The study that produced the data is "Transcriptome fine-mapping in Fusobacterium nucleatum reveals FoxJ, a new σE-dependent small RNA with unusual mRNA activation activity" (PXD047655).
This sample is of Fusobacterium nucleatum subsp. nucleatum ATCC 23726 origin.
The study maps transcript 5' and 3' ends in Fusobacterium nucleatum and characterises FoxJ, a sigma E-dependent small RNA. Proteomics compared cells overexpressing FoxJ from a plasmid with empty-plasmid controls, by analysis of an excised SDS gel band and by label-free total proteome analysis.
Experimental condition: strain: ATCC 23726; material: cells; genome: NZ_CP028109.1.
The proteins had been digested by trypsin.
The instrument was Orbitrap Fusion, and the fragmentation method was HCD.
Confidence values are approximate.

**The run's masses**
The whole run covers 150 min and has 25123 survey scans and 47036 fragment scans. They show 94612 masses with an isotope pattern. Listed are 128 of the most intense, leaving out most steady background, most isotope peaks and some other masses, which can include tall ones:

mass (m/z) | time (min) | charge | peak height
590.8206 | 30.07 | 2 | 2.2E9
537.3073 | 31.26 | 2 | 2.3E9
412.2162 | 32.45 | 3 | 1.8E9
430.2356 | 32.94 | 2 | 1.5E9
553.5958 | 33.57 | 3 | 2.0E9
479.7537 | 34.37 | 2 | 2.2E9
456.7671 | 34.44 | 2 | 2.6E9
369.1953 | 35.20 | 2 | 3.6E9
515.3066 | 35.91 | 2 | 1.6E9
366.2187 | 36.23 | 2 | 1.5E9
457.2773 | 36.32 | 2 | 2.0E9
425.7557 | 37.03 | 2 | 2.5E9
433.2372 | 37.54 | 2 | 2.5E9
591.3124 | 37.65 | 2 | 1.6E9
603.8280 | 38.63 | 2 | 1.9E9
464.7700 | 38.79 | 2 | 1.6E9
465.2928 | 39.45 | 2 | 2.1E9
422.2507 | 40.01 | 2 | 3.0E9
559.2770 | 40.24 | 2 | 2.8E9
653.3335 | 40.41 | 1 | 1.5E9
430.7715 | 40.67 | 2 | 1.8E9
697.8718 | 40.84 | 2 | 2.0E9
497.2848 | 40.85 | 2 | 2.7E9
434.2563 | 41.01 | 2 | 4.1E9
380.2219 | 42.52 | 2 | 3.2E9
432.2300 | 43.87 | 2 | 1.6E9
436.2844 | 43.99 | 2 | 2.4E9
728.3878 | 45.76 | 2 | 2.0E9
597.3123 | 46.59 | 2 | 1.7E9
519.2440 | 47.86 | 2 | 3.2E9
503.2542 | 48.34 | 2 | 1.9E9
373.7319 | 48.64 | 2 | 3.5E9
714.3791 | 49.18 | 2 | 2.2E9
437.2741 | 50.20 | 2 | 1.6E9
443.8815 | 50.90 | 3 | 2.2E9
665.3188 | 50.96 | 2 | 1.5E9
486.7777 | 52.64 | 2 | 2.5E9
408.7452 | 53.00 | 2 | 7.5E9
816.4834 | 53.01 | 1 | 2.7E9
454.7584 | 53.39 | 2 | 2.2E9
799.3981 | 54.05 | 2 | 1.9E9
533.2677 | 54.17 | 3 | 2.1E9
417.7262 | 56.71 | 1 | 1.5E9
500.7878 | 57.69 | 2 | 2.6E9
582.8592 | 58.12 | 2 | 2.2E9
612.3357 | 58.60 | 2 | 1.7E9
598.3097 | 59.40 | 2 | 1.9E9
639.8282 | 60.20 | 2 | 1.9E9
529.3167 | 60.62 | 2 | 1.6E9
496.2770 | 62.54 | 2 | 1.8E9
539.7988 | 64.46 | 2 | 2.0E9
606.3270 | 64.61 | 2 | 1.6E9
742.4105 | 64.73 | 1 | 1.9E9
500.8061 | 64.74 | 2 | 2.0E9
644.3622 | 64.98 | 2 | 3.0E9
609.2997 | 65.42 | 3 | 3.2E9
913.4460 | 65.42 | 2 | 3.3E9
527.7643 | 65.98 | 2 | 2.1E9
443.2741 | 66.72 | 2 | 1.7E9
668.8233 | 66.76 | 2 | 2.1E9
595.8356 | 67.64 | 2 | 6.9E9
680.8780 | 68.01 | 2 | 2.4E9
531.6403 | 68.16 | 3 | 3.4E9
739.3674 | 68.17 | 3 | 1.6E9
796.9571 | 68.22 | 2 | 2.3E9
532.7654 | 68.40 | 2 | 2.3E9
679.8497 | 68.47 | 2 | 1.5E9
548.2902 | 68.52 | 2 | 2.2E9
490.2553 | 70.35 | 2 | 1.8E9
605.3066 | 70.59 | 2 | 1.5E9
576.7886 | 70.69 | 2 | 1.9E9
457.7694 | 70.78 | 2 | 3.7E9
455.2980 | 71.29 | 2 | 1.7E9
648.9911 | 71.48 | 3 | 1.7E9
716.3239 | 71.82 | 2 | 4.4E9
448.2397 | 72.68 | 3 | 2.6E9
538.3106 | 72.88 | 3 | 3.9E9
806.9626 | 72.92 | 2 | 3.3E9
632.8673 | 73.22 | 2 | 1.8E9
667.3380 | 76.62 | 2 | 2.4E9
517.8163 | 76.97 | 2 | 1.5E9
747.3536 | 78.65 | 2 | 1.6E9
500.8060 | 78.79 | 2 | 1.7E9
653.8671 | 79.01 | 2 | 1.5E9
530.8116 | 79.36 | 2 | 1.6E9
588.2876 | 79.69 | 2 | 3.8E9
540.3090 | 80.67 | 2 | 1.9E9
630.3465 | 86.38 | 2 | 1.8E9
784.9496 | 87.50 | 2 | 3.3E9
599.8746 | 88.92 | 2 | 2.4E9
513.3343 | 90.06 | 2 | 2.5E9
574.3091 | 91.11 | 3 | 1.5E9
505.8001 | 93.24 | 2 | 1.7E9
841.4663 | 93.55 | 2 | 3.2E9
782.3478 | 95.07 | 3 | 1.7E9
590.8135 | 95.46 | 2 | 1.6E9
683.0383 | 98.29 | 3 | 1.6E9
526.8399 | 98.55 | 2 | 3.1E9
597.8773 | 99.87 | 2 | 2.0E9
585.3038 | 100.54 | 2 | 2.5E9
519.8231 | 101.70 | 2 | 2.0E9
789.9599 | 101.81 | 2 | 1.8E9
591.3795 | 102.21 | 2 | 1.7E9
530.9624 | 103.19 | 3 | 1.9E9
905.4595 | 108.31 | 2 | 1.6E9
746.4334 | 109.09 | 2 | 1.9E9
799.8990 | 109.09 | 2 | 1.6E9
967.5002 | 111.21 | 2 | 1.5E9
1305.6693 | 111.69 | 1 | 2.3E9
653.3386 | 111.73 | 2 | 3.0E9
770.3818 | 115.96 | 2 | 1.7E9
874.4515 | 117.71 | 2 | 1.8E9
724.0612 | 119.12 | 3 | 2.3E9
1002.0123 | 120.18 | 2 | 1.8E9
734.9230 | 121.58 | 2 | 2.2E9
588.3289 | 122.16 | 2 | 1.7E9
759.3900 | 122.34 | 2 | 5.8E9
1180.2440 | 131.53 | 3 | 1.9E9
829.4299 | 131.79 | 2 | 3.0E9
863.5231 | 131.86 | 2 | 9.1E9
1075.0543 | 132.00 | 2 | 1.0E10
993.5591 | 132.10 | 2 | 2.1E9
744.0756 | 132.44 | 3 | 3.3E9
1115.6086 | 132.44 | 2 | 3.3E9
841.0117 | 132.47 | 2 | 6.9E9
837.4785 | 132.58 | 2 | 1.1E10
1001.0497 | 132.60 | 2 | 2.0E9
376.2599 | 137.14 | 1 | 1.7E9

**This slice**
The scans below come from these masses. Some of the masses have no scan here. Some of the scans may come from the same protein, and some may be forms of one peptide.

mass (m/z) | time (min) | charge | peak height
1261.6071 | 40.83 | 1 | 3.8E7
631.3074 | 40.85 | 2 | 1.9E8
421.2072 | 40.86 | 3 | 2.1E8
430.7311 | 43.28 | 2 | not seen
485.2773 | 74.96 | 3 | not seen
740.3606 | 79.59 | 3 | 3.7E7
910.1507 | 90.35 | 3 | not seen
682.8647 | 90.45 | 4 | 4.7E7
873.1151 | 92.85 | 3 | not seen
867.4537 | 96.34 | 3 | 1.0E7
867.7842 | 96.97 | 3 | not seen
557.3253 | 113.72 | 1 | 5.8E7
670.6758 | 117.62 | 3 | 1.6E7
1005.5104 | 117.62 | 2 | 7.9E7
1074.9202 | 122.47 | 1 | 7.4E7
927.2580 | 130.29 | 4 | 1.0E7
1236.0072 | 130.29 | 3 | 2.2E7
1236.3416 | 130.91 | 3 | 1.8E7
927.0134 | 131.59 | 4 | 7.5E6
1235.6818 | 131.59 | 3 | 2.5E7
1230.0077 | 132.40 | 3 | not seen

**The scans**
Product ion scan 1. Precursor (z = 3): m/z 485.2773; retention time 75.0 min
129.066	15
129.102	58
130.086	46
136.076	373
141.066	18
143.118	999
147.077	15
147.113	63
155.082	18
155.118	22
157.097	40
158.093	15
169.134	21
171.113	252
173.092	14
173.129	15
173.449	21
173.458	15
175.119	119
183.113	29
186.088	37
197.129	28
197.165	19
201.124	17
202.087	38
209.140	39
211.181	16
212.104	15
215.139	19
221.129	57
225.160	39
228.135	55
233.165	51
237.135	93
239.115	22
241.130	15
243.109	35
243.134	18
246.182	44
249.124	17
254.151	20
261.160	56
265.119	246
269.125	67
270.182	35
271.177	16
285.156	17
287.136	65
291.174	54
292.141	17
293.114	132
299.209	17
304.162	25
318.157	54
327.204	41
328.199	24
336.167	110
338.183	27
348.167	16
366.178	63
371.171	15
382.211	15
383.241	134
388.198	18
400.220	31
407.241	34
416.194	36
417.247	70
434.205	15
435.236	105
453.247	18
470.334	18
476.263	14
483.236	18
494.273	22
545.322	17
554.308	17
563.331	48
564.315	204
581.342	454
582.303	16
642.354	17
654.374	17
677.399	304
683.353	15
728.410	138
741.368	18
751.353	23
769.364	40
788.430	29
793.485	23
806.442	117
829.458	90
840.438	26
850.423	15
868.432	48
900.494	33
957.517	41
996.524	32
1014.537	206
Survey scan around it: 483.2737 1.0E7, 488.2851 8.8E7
Suggested sequence: GIVGIGGATFPTHVK - 0.99
Marked peaks:
internal GA 129.07
y1-H2O+ 129.10
y1-NH3+ 130.09
a2+ 143.12
y1+ 147.11
internal AT-H2O 155.08
internal VG 157.10
b2+ 171.11
internal AT 173.09
internal GGA 186.09
internal HV-CO 209.14
internal TF-CO 221.13
internal GIG 228.14
internal HV 237.14
internal TH 239.12
y2+ 246.18
internal TF 249.12
b3+ 270.18
internal GIGG 285.16
internal GGAT 287.14
y5++ 291.17
a4+ 299.21
internal PTH-H2O 318.16
b4+ 327.20
internal PTH 336.17
internal THV 338.18
y3+ 383.24
internal PTHV 435.24
internal FPTH 483.24
y5-H2O+ 563.33
y11++ 564.32
y5+ 581.34
y13++ 642.35
y6+ 728.41
y7+ 829.46
y8+ 900.49
y9+ 957.52
y10-H2O+ 996.52
y10+ 1014.54

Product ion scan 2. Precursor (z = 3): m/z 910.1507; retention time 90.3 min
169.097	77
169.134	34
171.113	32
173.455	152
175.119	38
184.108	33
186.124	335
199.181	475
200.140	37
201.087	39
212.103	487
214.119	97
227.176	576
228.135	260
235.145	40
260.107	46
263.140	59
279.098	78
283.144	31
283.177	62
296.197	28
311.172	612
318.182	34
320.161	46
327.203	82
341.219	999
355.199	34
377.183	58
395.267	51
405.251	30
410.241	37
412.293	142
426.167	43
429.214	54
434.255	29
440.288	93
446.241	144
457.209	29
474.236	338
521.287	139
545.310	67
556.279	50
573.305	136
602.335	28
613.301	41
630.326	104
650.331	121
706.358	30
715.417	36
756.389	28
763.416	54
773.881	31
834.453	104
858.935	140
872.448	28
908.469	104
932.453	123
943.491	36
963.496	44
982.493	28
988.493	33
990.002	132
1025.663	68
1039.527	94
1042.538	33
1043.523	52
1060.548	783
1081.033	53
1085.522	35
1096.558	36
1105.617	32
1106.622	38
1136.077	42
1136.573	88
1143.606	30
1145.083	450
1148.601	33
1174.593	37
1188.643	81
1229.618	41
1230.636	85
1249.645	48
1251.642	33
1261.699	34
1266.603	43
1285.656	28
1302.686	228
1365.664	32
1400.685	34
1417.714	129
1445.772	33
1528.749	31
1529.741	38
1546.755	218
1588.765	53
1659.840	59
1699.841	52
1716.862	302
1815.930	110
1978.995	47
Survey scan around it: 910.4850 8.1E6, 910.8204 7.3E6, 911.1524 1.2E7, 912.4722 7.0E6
Suggested sequence: ILNVPNVYVGIEDNKPEAIESMRK - 0.99
Marked peaks:
internal GI 171.11
internal PN-CO 184.11
internal NV-CO 186.12
a2+ 199.18
internal LN-CO 200.14
internal EA 201.09
internal PN 212.10
internal NV 214.12
b2+ 227.18
internal LN 228.14
internal VY-CO 235.15
internal VY 263.14
internal NVP 311.17
internal YVG 320.16
internal LNV 327.20
b3+ 341.22
internal KPE 355.20
internal NVY 377.18
internal VPNV 410.24
a4+ 412.29
y3+ 434.26
b4+ 440.29
internal PNVY 474.24
y4+ 521.29
internal PNVYV 573.31
internal PNVYVG 630.33
y5+ 650.33
y6+ 763.42
y13++ 773.88
y7+ 834.45
y15++ 858.94
y16++ 908.47
y8+ 963.50
y17++ 990.00
y18++ 1039.53
y9-H2O+ 1042.54
y9-NH3+ 1043.52
y9+ 1060.55
y19++ 1096.56
y20-H2O++ 1136.08
y20-NH3++ 1136.57
y20++ 1145.08
y10+ 1188.64
y22++ 1251.64
y11-NH3+ 1285.66
y11+ 1302.69
y12-NH3+ 1400.69
y12+ 1417.71
y13-H2O+ 1528.75
y13-NH3+ 1529.74
y13+ 1546.76
y14+ 1659.84
y15-NH3+ 1699.84
y15+ 1716.86
y16+ 1815.93
y17+ 1979.00

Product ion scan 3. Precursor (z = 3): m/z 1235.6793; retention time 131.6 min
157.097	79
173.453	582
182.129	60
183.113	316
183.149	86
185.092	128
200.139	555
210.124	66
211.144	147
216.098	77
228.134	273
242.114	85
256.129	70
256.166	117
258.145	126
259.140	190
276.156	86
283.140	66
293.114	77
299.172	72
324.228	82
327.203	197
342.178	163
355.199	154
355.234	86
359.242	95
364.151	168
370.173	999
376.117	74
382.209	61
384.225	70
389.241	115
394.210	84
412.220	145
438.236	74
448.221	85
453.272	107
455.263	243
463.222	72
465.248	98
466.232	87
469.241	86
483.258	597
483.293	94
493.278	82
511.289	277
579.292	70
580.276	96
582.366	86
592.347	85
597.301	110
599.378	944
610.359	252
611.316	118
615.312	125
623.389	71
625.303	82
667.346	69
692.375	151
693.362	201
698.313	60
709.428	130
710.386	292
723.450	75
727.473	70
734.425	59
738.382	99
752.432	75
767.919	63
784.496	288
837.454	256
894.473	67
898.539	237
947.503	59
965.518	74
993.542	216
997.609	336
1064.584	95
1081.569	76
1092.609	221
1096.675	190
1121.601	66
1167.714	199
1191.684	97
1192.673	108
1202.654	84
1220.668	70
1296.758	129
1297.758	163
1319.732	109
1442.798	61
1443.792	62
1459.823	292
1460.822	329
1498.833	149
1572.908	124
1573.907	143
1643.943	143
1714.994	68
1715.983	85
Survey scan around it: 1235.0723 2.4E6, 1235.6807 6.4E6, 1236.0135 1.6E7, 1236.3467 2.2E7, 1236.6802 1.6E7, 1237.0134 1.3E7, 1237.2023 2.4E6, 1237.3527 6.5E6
Suggested sequence: QVPSGQLPSAVGVVVQNTGTAAAIYEAVVNGKPLIEK - 0.99
Marked peaks:
a2+ 200.14
b2-H2O+ 210.12
b2+ 228.13
internal PSG 242.11
internal PSA 256.13
internal VGV 256.17
y2-H2O+ 258.15
y2+ 276.16
internal GQL 299.17
internal PLI 324.23
internal VVQ 327.20
internal VQN 342.18
internal PSAV 355.20
y6-H2O++ 355.23
internal YEA 364.15
internal PSGQ 370.17
a4+ 384.23
y3+ 389.24
b4-H2O+ 394.21
b4+ 412.22
internal PLIE 453.27
internal YEAV 463.22
b5+ 469.24
internal PSGQL 483.26
internal PSAVGV 511.29
b6-H2O+ 579.29
b6-NH3+ 580.28
b6+ 597.30
y5+ 599.38
b7-H2O+ 692.38
b7-NH3+ 693.36
b7+ 710.39
y6+ 727.47
y7+ 784.50
b9+ 894.47
y8+ 898.54
b10-H2O+ 947.50
y9+ 997.61
b11+ 1064.58
y10+ 1096.68
b12+ 1121.60
y11+ 1167.71
a13+ 1192.67
b13-H2O+ 1202.65
b13+ 1220.67
y12+ 1296.76
y12+ iso1 1297.76
b14+ 1319.73
y13-NH3+ 1442.80
y13-NH3+ iso1 1443.79
y13+ 1459.82
y13+ iso1 1460.82
y14+ 1572.91
y14+ iso1 1573.91
y15+ 1643.94
y16+ 1714.99
y16+ iso1 1715.98

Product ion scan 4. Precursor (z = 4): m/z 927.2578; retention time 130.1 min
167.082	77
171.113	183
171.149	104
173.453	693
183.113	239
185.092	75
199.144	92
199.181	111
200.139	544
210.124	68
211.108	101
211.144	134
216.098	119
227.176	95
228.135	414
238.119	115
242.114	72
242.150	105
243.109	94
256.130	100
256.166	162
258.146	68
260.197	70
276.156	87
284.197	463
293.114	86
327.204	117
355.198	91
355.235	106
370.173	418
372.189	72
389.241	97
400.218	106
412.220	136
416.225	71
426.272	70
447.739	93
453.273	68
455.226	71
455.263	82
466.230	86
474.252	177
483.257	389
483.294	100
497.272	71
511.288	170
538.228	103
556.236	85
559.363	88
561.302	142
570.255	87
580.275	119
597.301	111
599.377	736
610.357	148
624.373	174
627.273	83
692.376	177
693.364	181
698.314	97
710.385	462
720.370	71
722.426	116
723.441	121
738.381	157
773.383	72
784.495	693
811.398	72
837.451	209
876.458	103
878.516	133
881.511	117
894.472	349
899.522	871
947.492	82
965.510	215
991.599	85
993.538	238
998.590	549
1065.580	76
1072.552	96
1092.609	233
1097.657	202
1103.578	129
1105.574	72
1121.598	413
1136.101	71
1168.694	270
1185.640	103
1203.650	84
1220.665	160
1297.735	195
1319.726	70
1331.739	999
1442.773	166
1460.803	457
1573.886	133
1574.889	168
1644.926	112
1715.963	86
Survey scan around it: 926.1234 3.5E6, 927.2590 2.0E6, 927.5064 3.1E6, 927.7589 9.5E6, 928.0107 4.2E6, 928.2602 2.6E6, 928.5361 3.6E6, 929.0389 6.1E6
Relative to scan 3, this peptide measures about 0.99 Da heavier. The peaks in common include that scan's b9+, b12+, b13+, b14+, y2+, y3+, y5+ and y7+. Shifted by that mass: that scan's y8+ to 899.52, y9+ to 998.59, y10+ to 1097.66, y11+ to 1168.69, y12+ to 1297.74.
Suggested sequence: QVPSGQLPSAVGVVVQNTGTAAAIYEAVVN(deam)GKPLIEK - 0.98
Marked peaks:
internal PS-H2O 167.08
internal AV 171.11
internal VV-CO 171.15
internal PS 185.09
internal VV 199.14
internal LI-CO 199.18
a2+ 200.14
b2-H2O+ 210.12
b2-NH3+ 211.11
internal LP 211.14
internal NT 216.10
internal LI 227.18
b2+ 228.14
internal PSA-H2O 238.12
internal PSG 242.11
internal QL 242.15
internal QN 243.11
internal PSA 256.13
internal VGV 256.17
y2-H2O+ 258.15
y2+ 276.16
internal YE 293.11
internal VVQ 327.20
internal PSAV 355.20
y6-H2O++ 355.24
internal PSGQ 370.17
y3+ 389.24
internal VN(deam)GK 400.22
b4+ 412.22
internal VVVQ 426.27
internal PLIE 453.27
internal PSGQL 483.26
internal PSAVGV 511.29
b6-NH3+ 580.28
b6+ 597.30
y5+ 599.38
b7-H2O+ 692.38
b7-NH3+ 693.36
b7+ 710.39
y7+ 784.50
b9-H2O+ 876.46
y8-H2O+ 881.51
b9+ 894.47
y8+ 899.52
b10-H2O+ 947.49
b10+ 965.51
y9+ 998.59
y10+ 1097.66
b12-H2O+ 1103.58
b12+ 1121.60
y22-NH3++ 1136.10
y11+ 1168.69
y23-NH3++ 1185.64
b13-NH3+ 1203.65
b13+ 1220.67
y12+ 1297.74
b14+ 1319.73
y13+ 1460.80
y14+ 1573.89
y14+ iso1 1574.89
y15+ 1644.93
y16+ 1715.96

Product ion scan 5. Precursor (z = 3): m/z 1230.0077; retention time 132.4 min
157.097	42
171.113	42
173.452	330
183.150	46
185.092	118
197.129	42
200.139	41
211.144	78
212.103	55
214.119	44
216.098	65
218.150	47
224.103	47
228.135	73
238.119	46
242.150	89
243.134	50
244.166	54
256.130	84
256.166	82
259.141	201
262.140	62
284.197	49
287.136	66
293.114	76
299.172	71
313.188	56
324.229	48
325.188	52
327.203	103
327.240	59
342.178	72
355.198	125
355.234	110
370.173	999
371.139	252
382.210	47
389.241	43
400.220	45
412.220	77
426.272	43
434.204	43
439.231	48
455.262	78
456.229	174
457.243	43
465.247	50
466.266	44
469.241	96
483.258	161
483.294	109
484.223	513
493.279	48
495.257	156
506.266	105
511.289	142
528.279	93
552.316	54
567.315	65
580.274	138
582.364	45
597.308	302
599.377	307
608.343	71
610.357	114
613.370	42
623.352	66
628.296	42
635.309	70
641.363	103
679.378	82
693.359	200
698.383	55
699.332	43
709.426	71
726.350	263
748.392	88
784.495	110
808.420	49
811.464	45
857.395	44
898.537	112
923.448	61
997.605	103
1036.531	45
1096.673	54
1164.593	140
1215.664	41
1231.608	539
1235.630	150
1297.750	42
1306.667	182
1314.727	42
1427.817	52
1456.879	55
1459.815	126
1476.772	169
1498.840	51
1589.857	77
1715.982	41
Compared with scan 3, this peptide measures about 17.01 Da lighter. Recurring here: that scan's y3+, y5+, y7+, y8+, y9+, y10+ and y13+. Moved by the same mass: that scan's b6+ to 580.27, b7+ to 693.36.
Suggested sequence: (pyro)-QVPSGQLPSAVGVVVQNTGTAAAIYEAVVNGKPLIEK - 0.90
Marked peaks:
y6-H2O++ 355.23
y3+ 389.24
b5-H2O+ 434.20
b6+ 580.27
y5+ 599.38
b7+ 693.36
y7+ 784.50
y8+ 898.54
y9+ 997.61
y10+ 1096.67
y13+ 1459.82

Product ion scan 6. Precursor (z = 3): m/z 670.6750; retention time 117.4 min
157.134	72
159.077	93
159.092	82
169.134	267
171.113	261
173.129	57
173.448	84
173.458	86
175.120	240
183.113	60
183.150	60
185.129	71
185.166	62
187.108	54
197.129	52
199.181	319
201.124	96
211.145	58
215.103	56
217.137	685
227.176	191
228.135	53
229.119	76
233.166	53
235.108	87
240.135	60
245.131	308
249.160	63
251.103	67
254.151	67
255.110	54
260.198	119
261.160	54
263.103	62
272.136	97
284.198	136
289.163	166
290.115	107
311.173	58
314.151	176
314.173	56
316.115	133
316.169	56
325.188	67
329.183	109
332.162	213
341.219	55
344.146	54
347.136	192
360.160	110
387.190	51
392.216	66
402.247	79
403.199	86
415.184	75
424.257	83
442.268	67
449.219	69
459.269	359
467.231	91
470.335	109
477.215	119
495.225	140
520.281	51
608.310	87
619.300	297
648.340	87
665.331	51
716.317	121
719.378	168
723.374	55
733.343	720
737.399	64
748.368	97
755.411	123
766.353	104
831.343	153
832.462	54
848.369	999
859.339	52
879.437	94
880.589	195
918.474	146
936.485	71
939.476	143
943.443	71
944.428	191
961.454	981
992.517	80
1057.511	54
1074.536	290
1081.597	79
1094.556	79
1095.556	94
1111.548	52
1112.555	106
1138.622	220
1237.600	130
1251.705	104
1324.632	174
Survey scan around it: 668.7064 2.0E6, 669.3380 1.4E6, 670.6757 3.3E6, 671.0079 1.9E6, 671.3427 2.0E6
Suggested sequence: VAIGTPFSYILDNC(cam)GINR - 0.99
Marked peaks:
internal AI-CO 157.13
internal GT 159.08
b2+ 171.11
y1+ 175.12
internal AI 185.13
internal IL-CO 199.18
internal LD-CO 201.12
internal IL 227.18
internal IN 228.14
internal LD 229.12
internal FS 235.11
internal PF 245.13
internal SY 251.10
y2-NH3+ 272.14
b3+ 284.20
y2+ 289.16
internal PFS-H2O 314.15
internal PFS 332.16
b4+ 341.22
y3+ 402.25
internal GTPF 403.20
b5-H2O+ 424.26
b5+ 442.27
y4+ 459.27
internal PFSY 495.23
internal PFSYI 608.31
y5+ 619.30
y6-NH3+ 716.32
y6+ 733.34
b8-H2O+ 755.41
y7-NH3+ 831.34
y7+ 848.37
b9-H2O+ 918.47
b9+ 936.49
y8-H2O+ 943.44
y8-NH3+ 944.43
y8+ 961.45
y9-NH3+ 1057.51
y9+ 1074.54
y10+ 1237.60
y11+ 1324.63

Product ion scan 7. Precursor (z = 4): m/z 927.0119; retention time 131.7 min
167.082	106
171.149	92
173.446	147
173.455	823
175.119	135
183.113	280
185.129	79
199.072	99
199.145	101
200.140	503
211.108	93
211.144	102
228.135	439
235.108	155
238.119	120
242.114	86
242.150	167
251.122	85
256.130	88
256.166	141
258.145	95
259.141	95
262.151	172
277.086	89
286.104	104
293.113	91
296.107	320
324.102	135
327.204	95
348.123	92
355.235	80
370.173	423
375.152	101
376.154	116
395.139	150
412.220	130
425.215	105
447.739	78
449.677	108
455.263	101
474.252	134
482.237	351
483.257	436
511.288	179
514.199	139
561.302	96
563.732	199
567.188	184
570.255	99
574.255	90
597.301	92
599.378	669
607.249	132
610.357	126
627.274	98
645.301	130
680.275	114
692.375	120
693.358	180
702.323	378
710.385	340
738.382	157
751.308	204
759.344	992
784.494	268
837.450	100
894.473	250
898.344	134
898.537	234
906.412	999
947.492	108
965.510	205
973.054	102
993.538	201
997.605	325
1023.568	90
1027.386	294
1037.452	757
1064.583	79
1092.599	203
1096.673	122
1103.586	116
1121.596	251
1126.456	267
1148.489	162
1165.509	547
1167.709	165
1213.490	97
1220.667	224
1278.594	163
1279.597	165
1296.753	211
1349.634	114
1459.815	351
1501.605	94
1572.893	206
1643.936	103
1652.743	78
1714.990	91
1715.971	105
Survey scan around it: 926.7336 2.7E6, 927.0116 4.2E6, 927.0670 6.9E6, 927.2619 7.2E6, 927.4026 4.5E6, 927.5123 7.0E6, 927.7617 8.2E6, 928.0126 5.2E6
The same neutral mass as scan 3, at another charge and at about the same time. Recurring here: scan 3's y9+, y10+, y11+, y12+, y13+, y14+, y15+ and y16+.
Suggested sequence: QVPSGQLPSAVGVVVQNTGTAAAIYEAVVNGKPLIEK - 0.98
Marked peaks:
a2+ 200.14
b2-NH3+ 211.11
b2+ 228.14
internal PSA-H2O 238.12
internal PSG 242.11
internal PSA 256.13
internal VGV 256.17
y2-H2O+ 258.15
internal VVQ 327.20
y6-H2O++ 355.24
internal PSGQ 370.17
b4+ 412.22
internal PSGQL 483.26
internal PSAVGV 511.29
b6+ 597.30
y5+ 599.38
b7-H2O+ 692.38
b7-NH3+ 693.36
b7+ 710.39
y7+ 784.49
b9+ 894.47
y8+ 898.54
b10-H2O+ 947.49
b10+ 965.51
y9+ 997.61
b11+ 1064.58
y10+ 1096.67
b12-H2O+ 1103.59
b12+ 1121.60
y11+ 1167.71
b13+ 1220.67
y12+ 1296.75
y13+ 1459.82
y14+ 1572.89
y15+ 1643.94
y16+ 1714.99

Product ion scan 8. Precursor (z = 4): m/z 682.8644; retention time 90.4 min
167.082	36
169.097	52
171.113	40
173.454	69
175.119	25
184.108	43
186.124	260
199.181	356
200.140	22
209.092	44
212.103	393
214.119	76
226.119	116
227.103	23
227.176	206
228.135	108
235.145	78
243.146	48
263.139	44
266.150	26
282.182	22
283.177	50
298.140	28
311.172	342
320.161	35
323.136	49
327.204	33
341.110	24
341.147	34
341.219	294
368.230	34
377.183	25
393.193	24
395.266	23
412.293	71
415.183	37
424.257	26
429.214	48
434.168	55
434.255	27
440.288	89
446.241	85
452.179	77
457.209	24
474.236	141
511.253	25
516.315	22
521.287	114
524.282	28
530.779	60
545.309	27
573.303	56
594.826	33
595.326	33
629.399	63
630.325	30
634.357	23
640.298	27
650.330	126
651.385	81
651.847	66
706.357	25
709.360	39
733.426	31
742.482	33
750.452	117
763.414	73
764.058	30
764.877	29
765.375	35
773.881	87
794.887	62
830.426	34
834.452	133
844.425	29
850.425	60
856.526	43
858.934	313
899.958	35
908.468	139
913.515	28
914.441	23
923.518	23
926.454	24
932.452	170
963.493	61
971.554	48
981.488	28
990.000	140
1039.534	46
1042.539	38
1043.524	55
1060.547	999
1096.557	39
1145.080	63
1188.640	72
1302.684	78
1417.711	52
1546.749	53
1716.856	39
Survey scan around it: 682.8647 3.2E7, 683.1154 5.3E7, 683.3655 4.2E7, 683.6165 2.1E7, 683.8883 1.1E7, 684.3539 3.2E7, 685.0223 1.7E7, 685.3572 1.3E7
Same neutral mass as scan 2, in a different charge state and at about the same time. Shared peaks include scan 2's y13++, y15+, y15++, y16++, y17++, y18++, y19++ and y20++.
Suggested sequence: ILNVPNVYVGIEDNKPEAIESMRK - 0.99
Marked peaks:
internal GI 171.11
internal PN-CO 184.11
internal NV-CO 186.12
a2+ 199.18
internal LN-CO 200.14
internal PE-H2O 209.09
internal PN 212.10
internal NV 214.12
internal PE 227.10
b2+ 227.18
internal LN 228.14
internal VY-CO 235.15
internal NK 243.15
internal VY 263.14
internal PEA 298.14
internal NVP 311.17
internal YVG 320.16
internal LNV 327.20
b3+ 341.22
internal NVY 377.18
a4+ 412.29
internal GIED 415.18
internal LNVP 424.26
y3+ 434.26
b4+ 440.29
internal PNVY 474.24
y4+ 521.29
y9++ 530.78
internal PNVYV 573.30
y10++ 594.83
y10++ iso1 595.33
internal PNVYVG 630.33
b6-NH3+ 634.36
y5+ 650.33
b6+ 651.39
y11++ 651.85
y12++ 709.36
b7-NH3+ 733.43
b7+ 750.45
y6+ 763.41
y13-H2O++ 764.88
y13-NH3++ 765.38
y13++ 773.88
y14++ 830.43
y7+ 834.45
y15-NH3++ 850.43
y15++ 858.93
y16-NH3++ 899.96
y16++ 908.47
b8+ 913.52
y8+ 963.49
y17-NH3++ 981.49
y17++ 990.00
y18++ 1039.53
y9-H2O+ 1042.54
y9-NH3+ 1043.52
y9+ 1060.55
y19++ 1096.56
y20++ 1145.08
y10+ 1188.64
y11+ 1302.68
y12+ 1417.71
y13+ 1546.75
y15+ 1716.86

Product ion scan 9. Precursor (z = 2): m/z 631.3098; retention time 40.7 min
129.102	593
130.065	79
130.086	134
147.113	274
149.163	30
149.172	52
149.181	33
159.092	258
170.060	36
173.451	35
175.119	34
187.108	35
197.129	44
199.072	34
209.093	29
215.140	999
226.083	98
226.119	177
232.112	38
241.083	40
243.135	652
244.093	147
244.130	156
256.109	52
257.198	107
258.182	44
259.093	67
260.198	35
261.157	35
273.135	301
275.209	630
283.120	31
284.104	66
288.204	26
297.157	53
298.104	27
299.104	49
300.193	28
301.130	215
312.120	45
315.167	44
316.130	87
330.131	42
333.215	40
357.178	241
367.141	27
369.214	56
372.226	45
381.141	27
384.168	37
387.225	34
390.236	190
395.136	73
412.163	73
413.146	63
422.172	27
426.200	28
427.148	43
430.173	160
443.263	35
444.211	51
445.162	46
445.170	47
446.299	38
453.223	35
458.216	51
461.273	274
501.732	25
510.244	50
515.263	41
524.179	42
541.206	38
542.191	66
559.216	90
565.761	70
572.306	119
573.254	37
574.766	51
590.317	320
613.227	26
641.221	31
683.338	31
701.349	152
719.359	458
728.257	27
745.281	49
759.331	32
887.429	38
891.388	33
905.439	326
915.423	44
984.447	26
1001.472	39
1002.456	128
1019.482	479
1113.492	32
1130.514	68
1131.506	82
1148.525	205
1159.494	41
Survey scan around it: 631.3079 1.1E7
Suggested sequence: IENWEEADKK - 0.99
Marked peaks:
y1-H2O+ 129.10
y1-NH3+ 130.09
y1+ 147.11
imm W 159.09
a2+ 215.14
internal EN-H2O 226.08
internal EE-H2O 241.08
b2+ 243.14
internal EN 244.09
internal DK 244.13
y2-H2O+ 257.20
y2-NH3+ 258.18
internal EE 259.09
internal NW-CO 273.14
y2+ 275.21
internal NW 301.13
internal EEA-H2O 312.12
internal ADK 315.17
internal WE 316.13
internal EEA 330.13
b3+ 357.18
y3-H2O+ 372.23
y3+ 390.24
internal ENW-H2O 412.16
internal ENW 430.17
y4-H2O+ 443.26
internal EADK 444.21
internal WEE 445.17
y7++ 453.22
y4+ 461.27
y8-NH3++ 501.73
y8++ 510.24
internal ENWE 559.22
y9-H2O++ 565.76
y5-H2O+ 572.31
y9++ 574.77
y5+ 590.32
y6-H2O+ 701.35
y6+ 719.36
y7-H2O+ 887.43
y7+ 905.44
y8-H2O+ 1001.47
y8-NH3+ 1002.46
y8+ 1019.48
y9-H2O+ 1130.51
y9-NH3+ 1131.51
y9+ 1148.53

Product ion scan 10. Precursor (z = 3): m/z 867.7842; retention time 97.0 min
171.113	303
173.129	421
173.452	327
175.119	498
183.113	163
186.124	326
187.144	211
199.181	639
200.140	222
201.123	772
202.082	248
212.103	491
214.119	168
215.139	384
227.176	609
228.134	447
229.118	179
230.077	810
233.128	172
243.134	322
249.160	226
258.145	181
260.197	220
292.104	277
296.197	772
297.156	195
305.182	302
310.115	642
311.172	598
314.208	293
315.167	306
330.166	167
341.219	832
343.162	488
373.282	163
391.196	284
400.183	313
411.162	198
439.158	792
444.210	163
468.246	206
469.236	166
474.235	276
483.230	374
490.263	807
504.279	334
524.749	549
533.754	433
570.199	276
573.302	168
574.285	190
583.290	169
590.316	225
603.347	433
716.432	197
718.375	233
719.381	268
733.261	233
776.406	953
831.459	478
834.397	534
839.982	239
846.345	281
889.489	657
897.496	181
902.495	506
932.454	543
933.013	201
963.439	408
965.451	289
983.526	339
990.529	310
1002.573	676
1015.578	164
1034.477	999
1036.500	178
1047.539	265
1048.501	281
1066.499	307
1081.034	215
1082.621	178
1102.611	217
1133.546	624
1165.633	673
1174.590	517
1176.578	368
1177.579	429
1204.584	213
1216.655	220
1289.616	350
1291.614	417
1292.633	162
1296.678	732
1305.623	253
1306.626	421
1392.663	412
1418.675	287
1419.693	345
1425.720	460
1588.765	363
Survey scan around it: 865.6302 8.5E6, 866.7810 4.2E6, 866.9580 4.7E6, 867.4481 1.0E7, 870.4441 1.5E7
Suggested sequence: ILNVPNVYVGIEDNKPEAIESMR selected as M+1 - 0.75; or ILNVPDVYVGIEDNKPEAIESMR - 0.15
Marked peaks for the leading candidate:
y1+ 175.12
a2+ 199.18
b2+ 227.18
b3+ 341.22
y8+ 932.45
b18++ 983.53
y19++ 1081.03
y10+ 1174.59
y11+ 1289.62
y14+ 1588.77
Likely interfering peptide: LSILEEDTDIIGQSAK (2+, m/z 866.45): b2+ 201.12, y3+ 305.18, b3+ 314.21, y5+ 490.26, y6+ 603.35, y7+ 716.43, y8+ 831.46, y10+ 1047.54, y11+ 1176.58, y12+ 1305.62

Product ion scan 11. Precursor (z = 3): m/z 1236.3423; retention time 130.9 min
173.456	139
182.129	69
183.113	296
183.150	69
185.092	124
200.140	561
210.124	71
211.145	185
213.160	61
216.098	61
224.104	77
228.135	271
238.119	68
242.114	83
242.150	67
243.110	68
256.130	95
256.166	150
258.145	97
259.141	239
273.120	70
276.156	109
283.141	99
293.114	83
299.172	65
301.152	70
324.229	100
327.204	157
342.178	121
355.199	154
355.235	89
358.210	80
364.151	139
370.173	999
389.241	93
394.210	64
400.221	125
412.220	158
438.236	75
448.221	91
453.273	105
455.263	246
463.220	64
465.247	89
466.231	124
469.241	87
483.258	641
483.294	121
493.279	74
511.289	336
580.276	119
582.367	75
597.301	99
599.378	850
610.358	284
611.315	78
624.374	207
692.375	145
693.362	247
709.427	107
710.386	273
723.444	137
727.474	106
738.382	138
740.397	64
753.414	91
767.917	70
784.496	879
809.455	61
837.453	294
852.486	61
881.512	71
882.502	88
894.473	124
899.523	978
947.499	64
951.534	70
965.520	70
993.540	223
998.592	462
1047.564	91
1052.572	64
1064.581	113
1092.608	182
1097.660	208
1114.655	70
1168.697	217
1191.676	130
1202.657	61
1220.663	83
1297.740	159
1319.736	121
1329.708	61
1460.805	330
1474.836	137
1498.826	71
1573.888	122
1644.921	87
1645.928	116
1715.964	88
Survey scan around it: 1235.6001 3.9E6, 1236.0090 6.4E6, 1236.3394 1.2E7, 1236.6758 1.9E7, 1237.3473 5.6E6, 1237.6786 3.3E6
Suggested sequence: EVPSGQLPSAVGVVVQNTGTAAAIYEAVVN(deam)GKPLIEK - 0.90
Marked peaks:
internal PSG-H2O 224.10
internal AVG 228.14
internal PSA-H2O 238.12
internal PSG 242.11
internal PSA 256.13
internal VGV 256.17
y2-H2O+ 258.15
internal SGQ 273.12
y2+ 276.16
internal GQL 299.17
internal N(deam)GK 301.15
internal PLI 324.23
internal VVQ 327.20
internal VQN 342.18
internal PSAV 355.20
y6-H2O++ 355.24
internal YEA 364.15
internal PSGQ 370.17
y3+ 389.24
internal VN(deam)GK 400.22
internal PSAVG 412.22
internal PLIE 453.27
internal YEAV 463.22
internal PSGQL 483.26
internal PSAVGV 511.29
b6-H2O+ 580.28
y5+ 599.38
b7-H2O+ 693.36
y6+ 727.47
y7+ 784.50
y8-H2O+ 881.51
y8-NH3+ 882.50
y8+ 899.52
y9+ 998.59
y10+ 1097.66
y11+ 1168.70
y12+ 1297.74
y13+ 1460.81
y30++ 1498.83
y14+ 1573.89
y15+ 1644.92
y15+ iso1 1645.93
y16+ 1715.96

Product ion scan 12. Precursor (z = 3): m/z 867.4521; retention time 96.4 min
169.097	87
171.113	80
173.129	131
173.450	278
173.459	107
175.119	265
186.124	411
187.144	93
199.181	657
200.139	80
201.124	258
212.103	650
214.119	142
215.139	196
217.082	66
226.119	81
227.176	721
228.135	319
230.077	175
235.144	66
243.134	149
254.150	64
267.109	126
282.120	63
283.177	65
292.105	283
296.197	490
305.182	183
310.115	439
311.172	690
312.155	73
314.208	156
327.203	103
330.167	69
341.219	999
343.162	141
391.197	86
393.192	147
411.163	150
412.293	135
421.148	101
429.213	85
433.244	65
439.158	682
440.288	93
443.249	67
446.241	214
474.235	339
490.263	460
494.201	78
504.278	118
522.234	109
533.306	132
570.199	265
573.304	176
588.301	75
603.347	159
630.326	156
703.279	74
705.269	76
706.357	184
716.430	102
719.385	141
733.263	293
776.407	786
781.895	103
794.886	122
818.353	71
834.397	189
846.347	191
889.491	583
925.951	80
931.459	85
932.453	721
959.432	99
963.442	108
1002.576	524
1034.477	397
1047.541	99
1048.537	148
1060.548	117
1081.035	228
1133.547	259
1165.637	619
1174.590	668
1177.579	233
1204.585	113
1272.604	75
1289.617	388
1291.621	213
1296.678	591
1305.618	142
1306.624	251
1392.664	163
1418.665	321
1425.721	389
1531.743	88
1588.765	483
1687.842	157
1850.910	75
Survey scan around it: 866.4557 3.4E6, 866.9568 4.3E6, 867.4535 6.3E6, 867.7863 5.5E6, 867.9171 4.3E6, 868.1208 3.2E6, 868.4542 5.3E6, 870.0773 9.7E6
Against scan 8, the neutral mass is about 128.09 Da lighter. Shared peaks include that scan's b2+, b3+ and b4+. Shifted by that mass: that scan's y4+ to 393.19 (y3+ here), y5+ to 522.23 (y4+ here), y7+ to 706.36 (y6+ here), y9+ to 932.45 (y8+ here), y10+ to 1060.55 (y9+ here).
Suggested sequence: ILNVPNVYVGIEDNKPEAIESMR - 0.99
Marked peaks:
y1+ 175.12
a2+ 199.18
b2+ 227.18
internal NVP 311.17
internal IES-H2O 312.16
internal LNV 327.20
internal IES 330.17
b3+ 341.22
y3+ 393.19
a4+ 412.29
b4+ 440.29
internal PNVY 474.24
y4+ 522.23
internal PNVYV 573.30
internal PNVYVG 630.33
y6+ 706.36
y14++ 794.89
y16++ 925.95
y8+ 932.45
y9+ 1060.55
y19++ 1081.04
y10+ 1174.59
y11+ 1289.62
y12+ 1418.67
y13+ 1531.74
y14+ 1588.77
y15+ 1687.84
y16+ 1850.91
Likely interfering peptide: LSILEEDTDIIGQSAK (2+, m/z 866.45): b2+ 201.12, y3+ 305.18, b3+ 314.21, y4+ 433.24, y5+ 490.26, y6+ 603.35, y7+ 716.43, y12+ 1305.62

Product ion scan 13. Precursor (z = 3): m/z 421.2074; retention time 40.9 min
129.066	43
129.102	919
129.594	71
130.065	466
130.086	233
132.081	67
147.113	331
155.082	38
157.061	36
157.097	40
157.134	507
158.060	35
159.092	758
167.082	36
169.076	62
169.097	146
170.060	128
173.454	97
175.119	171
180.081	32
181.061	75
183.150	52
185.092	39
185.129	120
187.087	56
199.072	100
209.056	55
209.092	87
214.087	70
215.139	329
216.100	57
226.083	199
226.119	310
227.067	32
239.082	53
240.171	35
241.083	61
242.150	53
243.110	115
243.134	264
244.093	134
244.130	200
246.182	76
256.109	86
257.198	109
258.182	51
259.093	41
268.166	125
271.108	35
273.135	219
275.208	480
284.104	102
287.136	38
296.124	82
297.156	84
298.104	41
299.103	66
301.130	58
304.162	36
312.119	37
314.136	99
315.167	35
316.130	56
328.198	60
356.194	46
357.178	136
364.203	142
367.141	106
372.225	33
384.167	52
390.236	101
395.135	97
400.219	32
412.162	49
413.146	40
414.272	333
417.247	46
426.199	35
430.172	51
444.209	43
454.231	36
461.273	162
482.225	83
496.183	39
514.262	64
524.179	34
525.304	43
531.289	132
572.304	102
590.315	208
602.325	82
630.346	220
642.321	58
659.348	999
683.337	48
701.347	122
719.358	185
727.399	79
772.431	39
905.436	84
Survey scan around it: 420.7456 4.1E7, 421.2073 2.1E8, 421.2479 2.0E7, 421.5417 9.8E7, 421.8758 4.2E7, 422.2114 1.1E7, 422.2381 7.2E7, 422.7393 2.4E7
Same neutral mass as scan 9, at another charge and at about the same time. The peaks in common include that scan's b3+, y1+, y2+, y3+, y4+, y5+, y6+ and y7+.
Suggested sequence: IENWEEADKK - 0.99
Marked peaks:
y1-H2O+ 129.10
y2-NH3++ 129.59
y1-NH3+ 130.09
y1+ 147.11
imm W 159.09
a2+ 215.14
b2+ 243.13
y2-H2O+ 257.20
y2-NH3+ 258.18
y2+ 275.21
internal ADK 315.17
b3+ 357.18
y3-H2O+ 372.23
y3+ 390.24
internal ENW-H2O 412.16
internal ENW 430.17
internal EADK 444.21
y4+ 461.27
y5-H2O+ 572.30
y5+ 590.32
y6-H2O+ 701.35
y6+ 719.36
y7+ 905.44

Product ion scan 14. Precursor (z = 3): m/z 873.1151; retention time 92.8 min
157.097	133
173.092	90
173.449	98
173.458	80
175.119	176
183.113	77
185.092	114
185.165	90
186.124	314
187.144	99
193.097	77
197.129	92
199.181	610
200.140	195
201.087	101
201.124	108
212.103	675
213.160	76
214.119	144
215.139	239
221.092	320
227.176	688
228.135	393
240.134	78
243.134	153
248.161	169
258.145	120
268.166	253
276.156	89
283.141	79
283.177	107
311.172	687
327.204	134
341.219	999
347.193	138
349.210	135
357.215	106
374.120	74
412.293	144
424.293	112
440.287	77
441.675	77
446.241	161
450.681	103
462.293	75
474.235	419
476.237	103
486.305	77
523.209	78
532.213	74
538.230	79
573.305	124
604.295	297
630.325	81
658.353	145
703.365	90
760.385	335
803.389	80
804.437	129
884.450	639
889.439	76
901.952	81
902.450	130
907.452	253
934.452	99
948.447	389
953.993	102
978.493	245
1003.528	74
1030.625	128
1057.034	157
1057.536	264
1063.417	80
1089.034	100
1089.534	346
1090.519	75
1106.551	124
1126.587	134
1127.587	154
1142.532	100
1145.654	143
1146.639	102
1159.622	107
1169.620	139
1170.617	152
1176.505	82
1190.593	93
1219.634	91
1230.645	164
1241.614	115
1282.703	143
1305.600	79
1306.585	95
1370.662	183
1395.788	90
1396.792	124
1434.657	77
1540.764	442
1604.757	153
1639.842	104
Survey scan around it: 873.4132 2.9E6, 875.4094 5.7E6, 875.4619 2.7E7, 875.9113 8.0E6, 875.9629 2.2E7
Suggested sequence: ILNVPDVYVGIEDNKPEAIESM(ox)R - 0.85
Marked peaks:
y1+ 175.12
a2+ 199.18
b2+ 227.18
internal NVP 311.17
internal LNV 327.20
b3+ 341.22
a4+ 412.29
b4+ 440.29
y4+ 538.23
y6-CH4SO+ 658.35
y8-CH4SO+ 884.45
y8+ 948.45
y19++ 1089.53
y10-CH4SO+ 1126.59
y10-CH4SO+ iso1 1127.59
y10+ 1190.59
y11-CH4SO+ 1241.61
y12-CH4SO+ 1370.66
y12+ 1434.66
y14-CH4SO+ 1540.76
y14+ 1604.76
y15-CH4SO+ 1639.84

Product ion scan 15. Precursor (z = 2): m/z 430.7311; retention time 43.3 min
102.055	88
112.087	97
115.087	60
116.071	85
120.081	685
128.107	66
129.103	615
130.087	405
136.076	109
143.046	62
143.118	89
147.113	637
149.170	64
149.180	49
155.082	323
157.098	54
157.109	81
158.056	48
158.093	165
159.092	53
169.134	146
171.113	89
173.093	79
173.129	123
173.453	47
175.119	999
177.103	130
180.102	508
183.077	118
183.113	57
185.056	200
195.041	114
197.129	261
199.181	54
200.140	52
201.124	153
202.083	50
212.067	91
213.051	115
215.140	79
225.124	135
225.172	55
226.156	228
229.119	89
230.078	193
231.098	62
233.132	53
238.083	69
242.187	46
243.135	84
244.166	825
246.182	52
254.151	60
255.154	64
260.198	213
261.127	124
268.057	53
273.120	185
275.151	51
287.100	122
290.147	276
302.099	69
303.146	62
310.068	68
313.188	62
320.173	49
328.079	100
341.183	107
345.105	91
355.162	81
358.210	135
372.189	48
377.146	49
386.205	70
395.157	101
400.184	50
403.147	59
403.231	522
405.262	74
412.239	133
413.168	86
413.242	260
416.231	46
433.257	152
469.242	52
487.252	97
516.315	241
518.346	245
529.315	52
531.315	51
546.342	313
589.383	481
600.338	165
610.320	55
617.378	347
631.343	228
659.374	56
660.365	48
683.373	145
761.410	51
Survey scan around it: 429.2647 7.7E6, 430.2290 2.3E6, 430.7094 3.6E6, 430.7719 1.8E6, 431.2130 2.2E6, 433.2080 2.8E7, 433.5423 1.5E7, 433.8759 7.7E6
Suggested sequence: LM(ox)LENPK - 0.99
Marked peaks:
imm E 102.06
y1-H2O+ 129.10
y1-NH3+ 130.09
y1+ 147.11
b2-CH4SO+ 197.13
y2-H2O+ 226.16
a2+ 233.13
y2+ 244.17
b2+ 261.13
y3-NH3+ 341.18
y3+ 358.21
y4-H2O+ 469.24
y4+ 487.25
y5+ 600.34
y6-CH4SO+ 683.37
Likely interfering peptide: DNDLIDR (2+, m/z 430.71): y1+ 175.12, b2+ 230.08, y2+ 290.15, b3+ 345.11, y3+ 403.23, y4+ 516.32, y5+ 631.34

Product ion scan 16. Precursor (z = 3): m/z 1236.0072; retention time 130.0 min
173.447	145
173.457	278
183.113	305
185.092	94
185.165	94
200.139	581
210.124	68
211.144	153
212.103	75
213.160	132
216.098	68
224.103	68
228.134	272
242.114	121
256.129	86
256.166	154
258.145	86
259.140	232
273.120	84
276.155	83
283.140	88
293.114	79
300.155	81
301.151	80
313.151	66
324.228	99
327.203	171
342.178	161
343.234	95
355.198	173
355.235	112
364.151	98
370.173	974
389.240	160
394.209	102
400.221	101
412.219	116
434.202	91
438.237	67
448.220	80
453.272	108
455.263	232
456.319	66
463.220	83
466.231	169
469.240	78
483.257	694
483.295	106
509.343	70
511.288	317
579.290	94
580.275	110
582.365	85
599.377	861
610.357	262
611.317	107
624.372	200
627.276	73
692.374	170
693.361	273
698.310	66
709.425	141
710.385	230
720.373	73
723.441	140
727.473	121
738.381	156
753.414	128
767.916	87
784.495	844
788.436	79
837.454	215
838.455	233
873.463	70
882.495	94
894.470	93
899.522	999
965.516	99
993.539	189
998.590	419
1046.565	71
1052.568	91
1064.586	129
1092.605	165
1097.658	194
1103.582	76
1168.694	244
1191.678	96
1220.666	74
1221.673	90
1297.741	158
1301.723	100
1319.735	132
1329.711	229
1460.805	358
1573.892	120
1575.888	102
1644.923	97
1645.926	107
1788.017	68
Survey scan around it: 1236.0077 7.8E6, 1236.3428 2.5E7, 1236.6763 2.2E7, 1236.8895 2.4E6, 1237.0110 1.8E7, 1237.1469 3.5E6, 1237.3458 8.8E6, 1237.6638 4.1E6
The same neutral mass as scan 4, in a different charge state and at about the same time. Shared peaks include that scan's y8+, y9+, y10+, y11+, y12+, y13+, y14+ and y15+.
Suggested sequence: QVPSGQLPSAVGVVVQNTGTAAAIYEAVVN(deam)GKPLIEK - 0.99
Marked peaks:
internal PS 185.09
a2+ 200.14
b2-H2O+ 210.12
internal LP 211.14
internal NT 216.10
internal PSG-H2O 224.10
b2+ 228.13
internal PSG 242.11
internal PSA 256.13
internal VGV 256.17
y2-H2O+ 258.15
internal SGQ 273.12
y2+ 276.16
internal YE 293.11
internal EAV 300.16
internal N(deam)GK 301.15
internal PLI 324.23
internal VVQ 327.20
internal VQN 342.18
internal PSAV 355.20
y6-H2O++ 355.24
internal YEA 364.15
internal PSGQ 370.17
y3+ 389.24
b4-H2O+ 394.21
internal VN(deam)GK 400.22
b4+ 412.22
internal PLIE 453.27
internal YEAV 463.22
b5+ 469.24
internal PSGQL 483.26
internal PSAVGV 511.29
b6-H2O+ 579.29
b6-NH3+ 580.28
y5+ 599.38
b7-H2O+ 692.37
b7-NH3+ 693.36
b7+ 710.39
y6+ 727.47
y7+ 784.50
y8-NH3+ 882.50
b9+ 894.47
y8+ 899.52
b10+ 965.52
y9+ 998.59
b11-H2O+ 1046.57
y10+ 1097.66
b12-H2O+ 1103.58
y11+ 1168.69
b13+ 1220.67
b13+ iso1 1221.67
y12+ 1297.74
b14-H2O+ 1301.72
b14+ 1319.74
y13+ 1460.81
y14+ 1573.89
y15+ 1644.92
y15+ iso1 1645.93

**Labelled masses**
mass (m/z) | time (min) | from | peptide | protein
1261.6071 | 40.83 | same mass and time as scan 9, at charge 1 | IENWEEADKK | rnfC
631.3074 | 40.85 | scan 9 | IENWEEADKK | rnfC
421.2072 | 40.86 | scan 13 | IENWEEADKK | rnfC
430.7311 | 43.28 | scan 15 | LM(ox)LENPK | rnfC
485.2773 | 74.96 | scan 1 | GIVGIGGATFPTHVK | rnfC
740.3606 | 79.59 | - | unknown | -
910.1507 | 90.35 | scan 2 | ILNVPNVYVGIEDNKPEAIESMRK | rnfC
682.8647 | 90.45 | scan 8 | ILNVPNVYVGIEDNKPEAIESMRK | rnfC
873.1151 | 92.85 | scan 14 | ILNVPDVYVGIEDNKPEAIESM(ox)R | rnfC (or a close relative)
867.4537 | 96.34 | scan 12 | ILNVPNVYVGIEDNKPEAIESMR | rnfC
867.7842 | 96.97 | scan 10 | ILNVPNVYVGIEDNKPEAIESMR selected as M+1 (uncertain) | rnfC, if the peptide is right
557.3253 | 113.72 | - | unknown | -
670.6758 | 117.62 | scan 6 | VAIGTPFSYILDNC(cam)GINR | rnfC
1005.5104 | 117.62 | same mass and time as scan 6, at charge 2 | VAIGTPFSYILDNC(cam)GINR | rnfC
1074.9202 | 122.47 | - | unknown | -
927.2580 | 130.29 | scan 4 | QVPSGQLPSAVGVVVQNTGTAAAIYEAVVN(deam)GKPLIEK | rnfC
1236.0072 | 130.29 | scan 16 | QVPSGQLPSAVGVVVQNTGTAAAIYEAVVN(deam)GKPLIEK | rnfC
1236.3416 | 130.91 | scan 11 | EVPSGQLPSAVGVVVQNTGTAAAIYEAVVN(deam)GKPLIEK | rnfC (or a close relative)
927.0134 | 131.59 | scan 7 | QVPSGQLPSAVGVVVQNTGTAAAIYEAVVNGKPLIEK | rnfC
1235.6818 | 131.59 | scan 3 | QVPSGQLPSAVGVVVQNTGTAAAIYEAVVNGKPLIEK | rnfC
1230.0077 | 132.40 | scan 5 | (pyro)-QVPSGQLPSAVGVVVQNTGTAAAIYEAVVNGKPLIEK | rnfC

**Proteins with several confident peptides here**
- Scans 1, 2, 3, 4, 5, 6, 7, 8, 9, 11, 12, 13, 14, 15 and 16: 9 peptides of Ion-translocating oxidoreductase complex subunit C (rnfC, D5RF80). These scans cover residues 118-127, 137-151, 180-186, 198-221, 253-289 and 306-323 of its 441 residues. 2 of the peptides could also come from a close relative. Scan 10 may belong here too.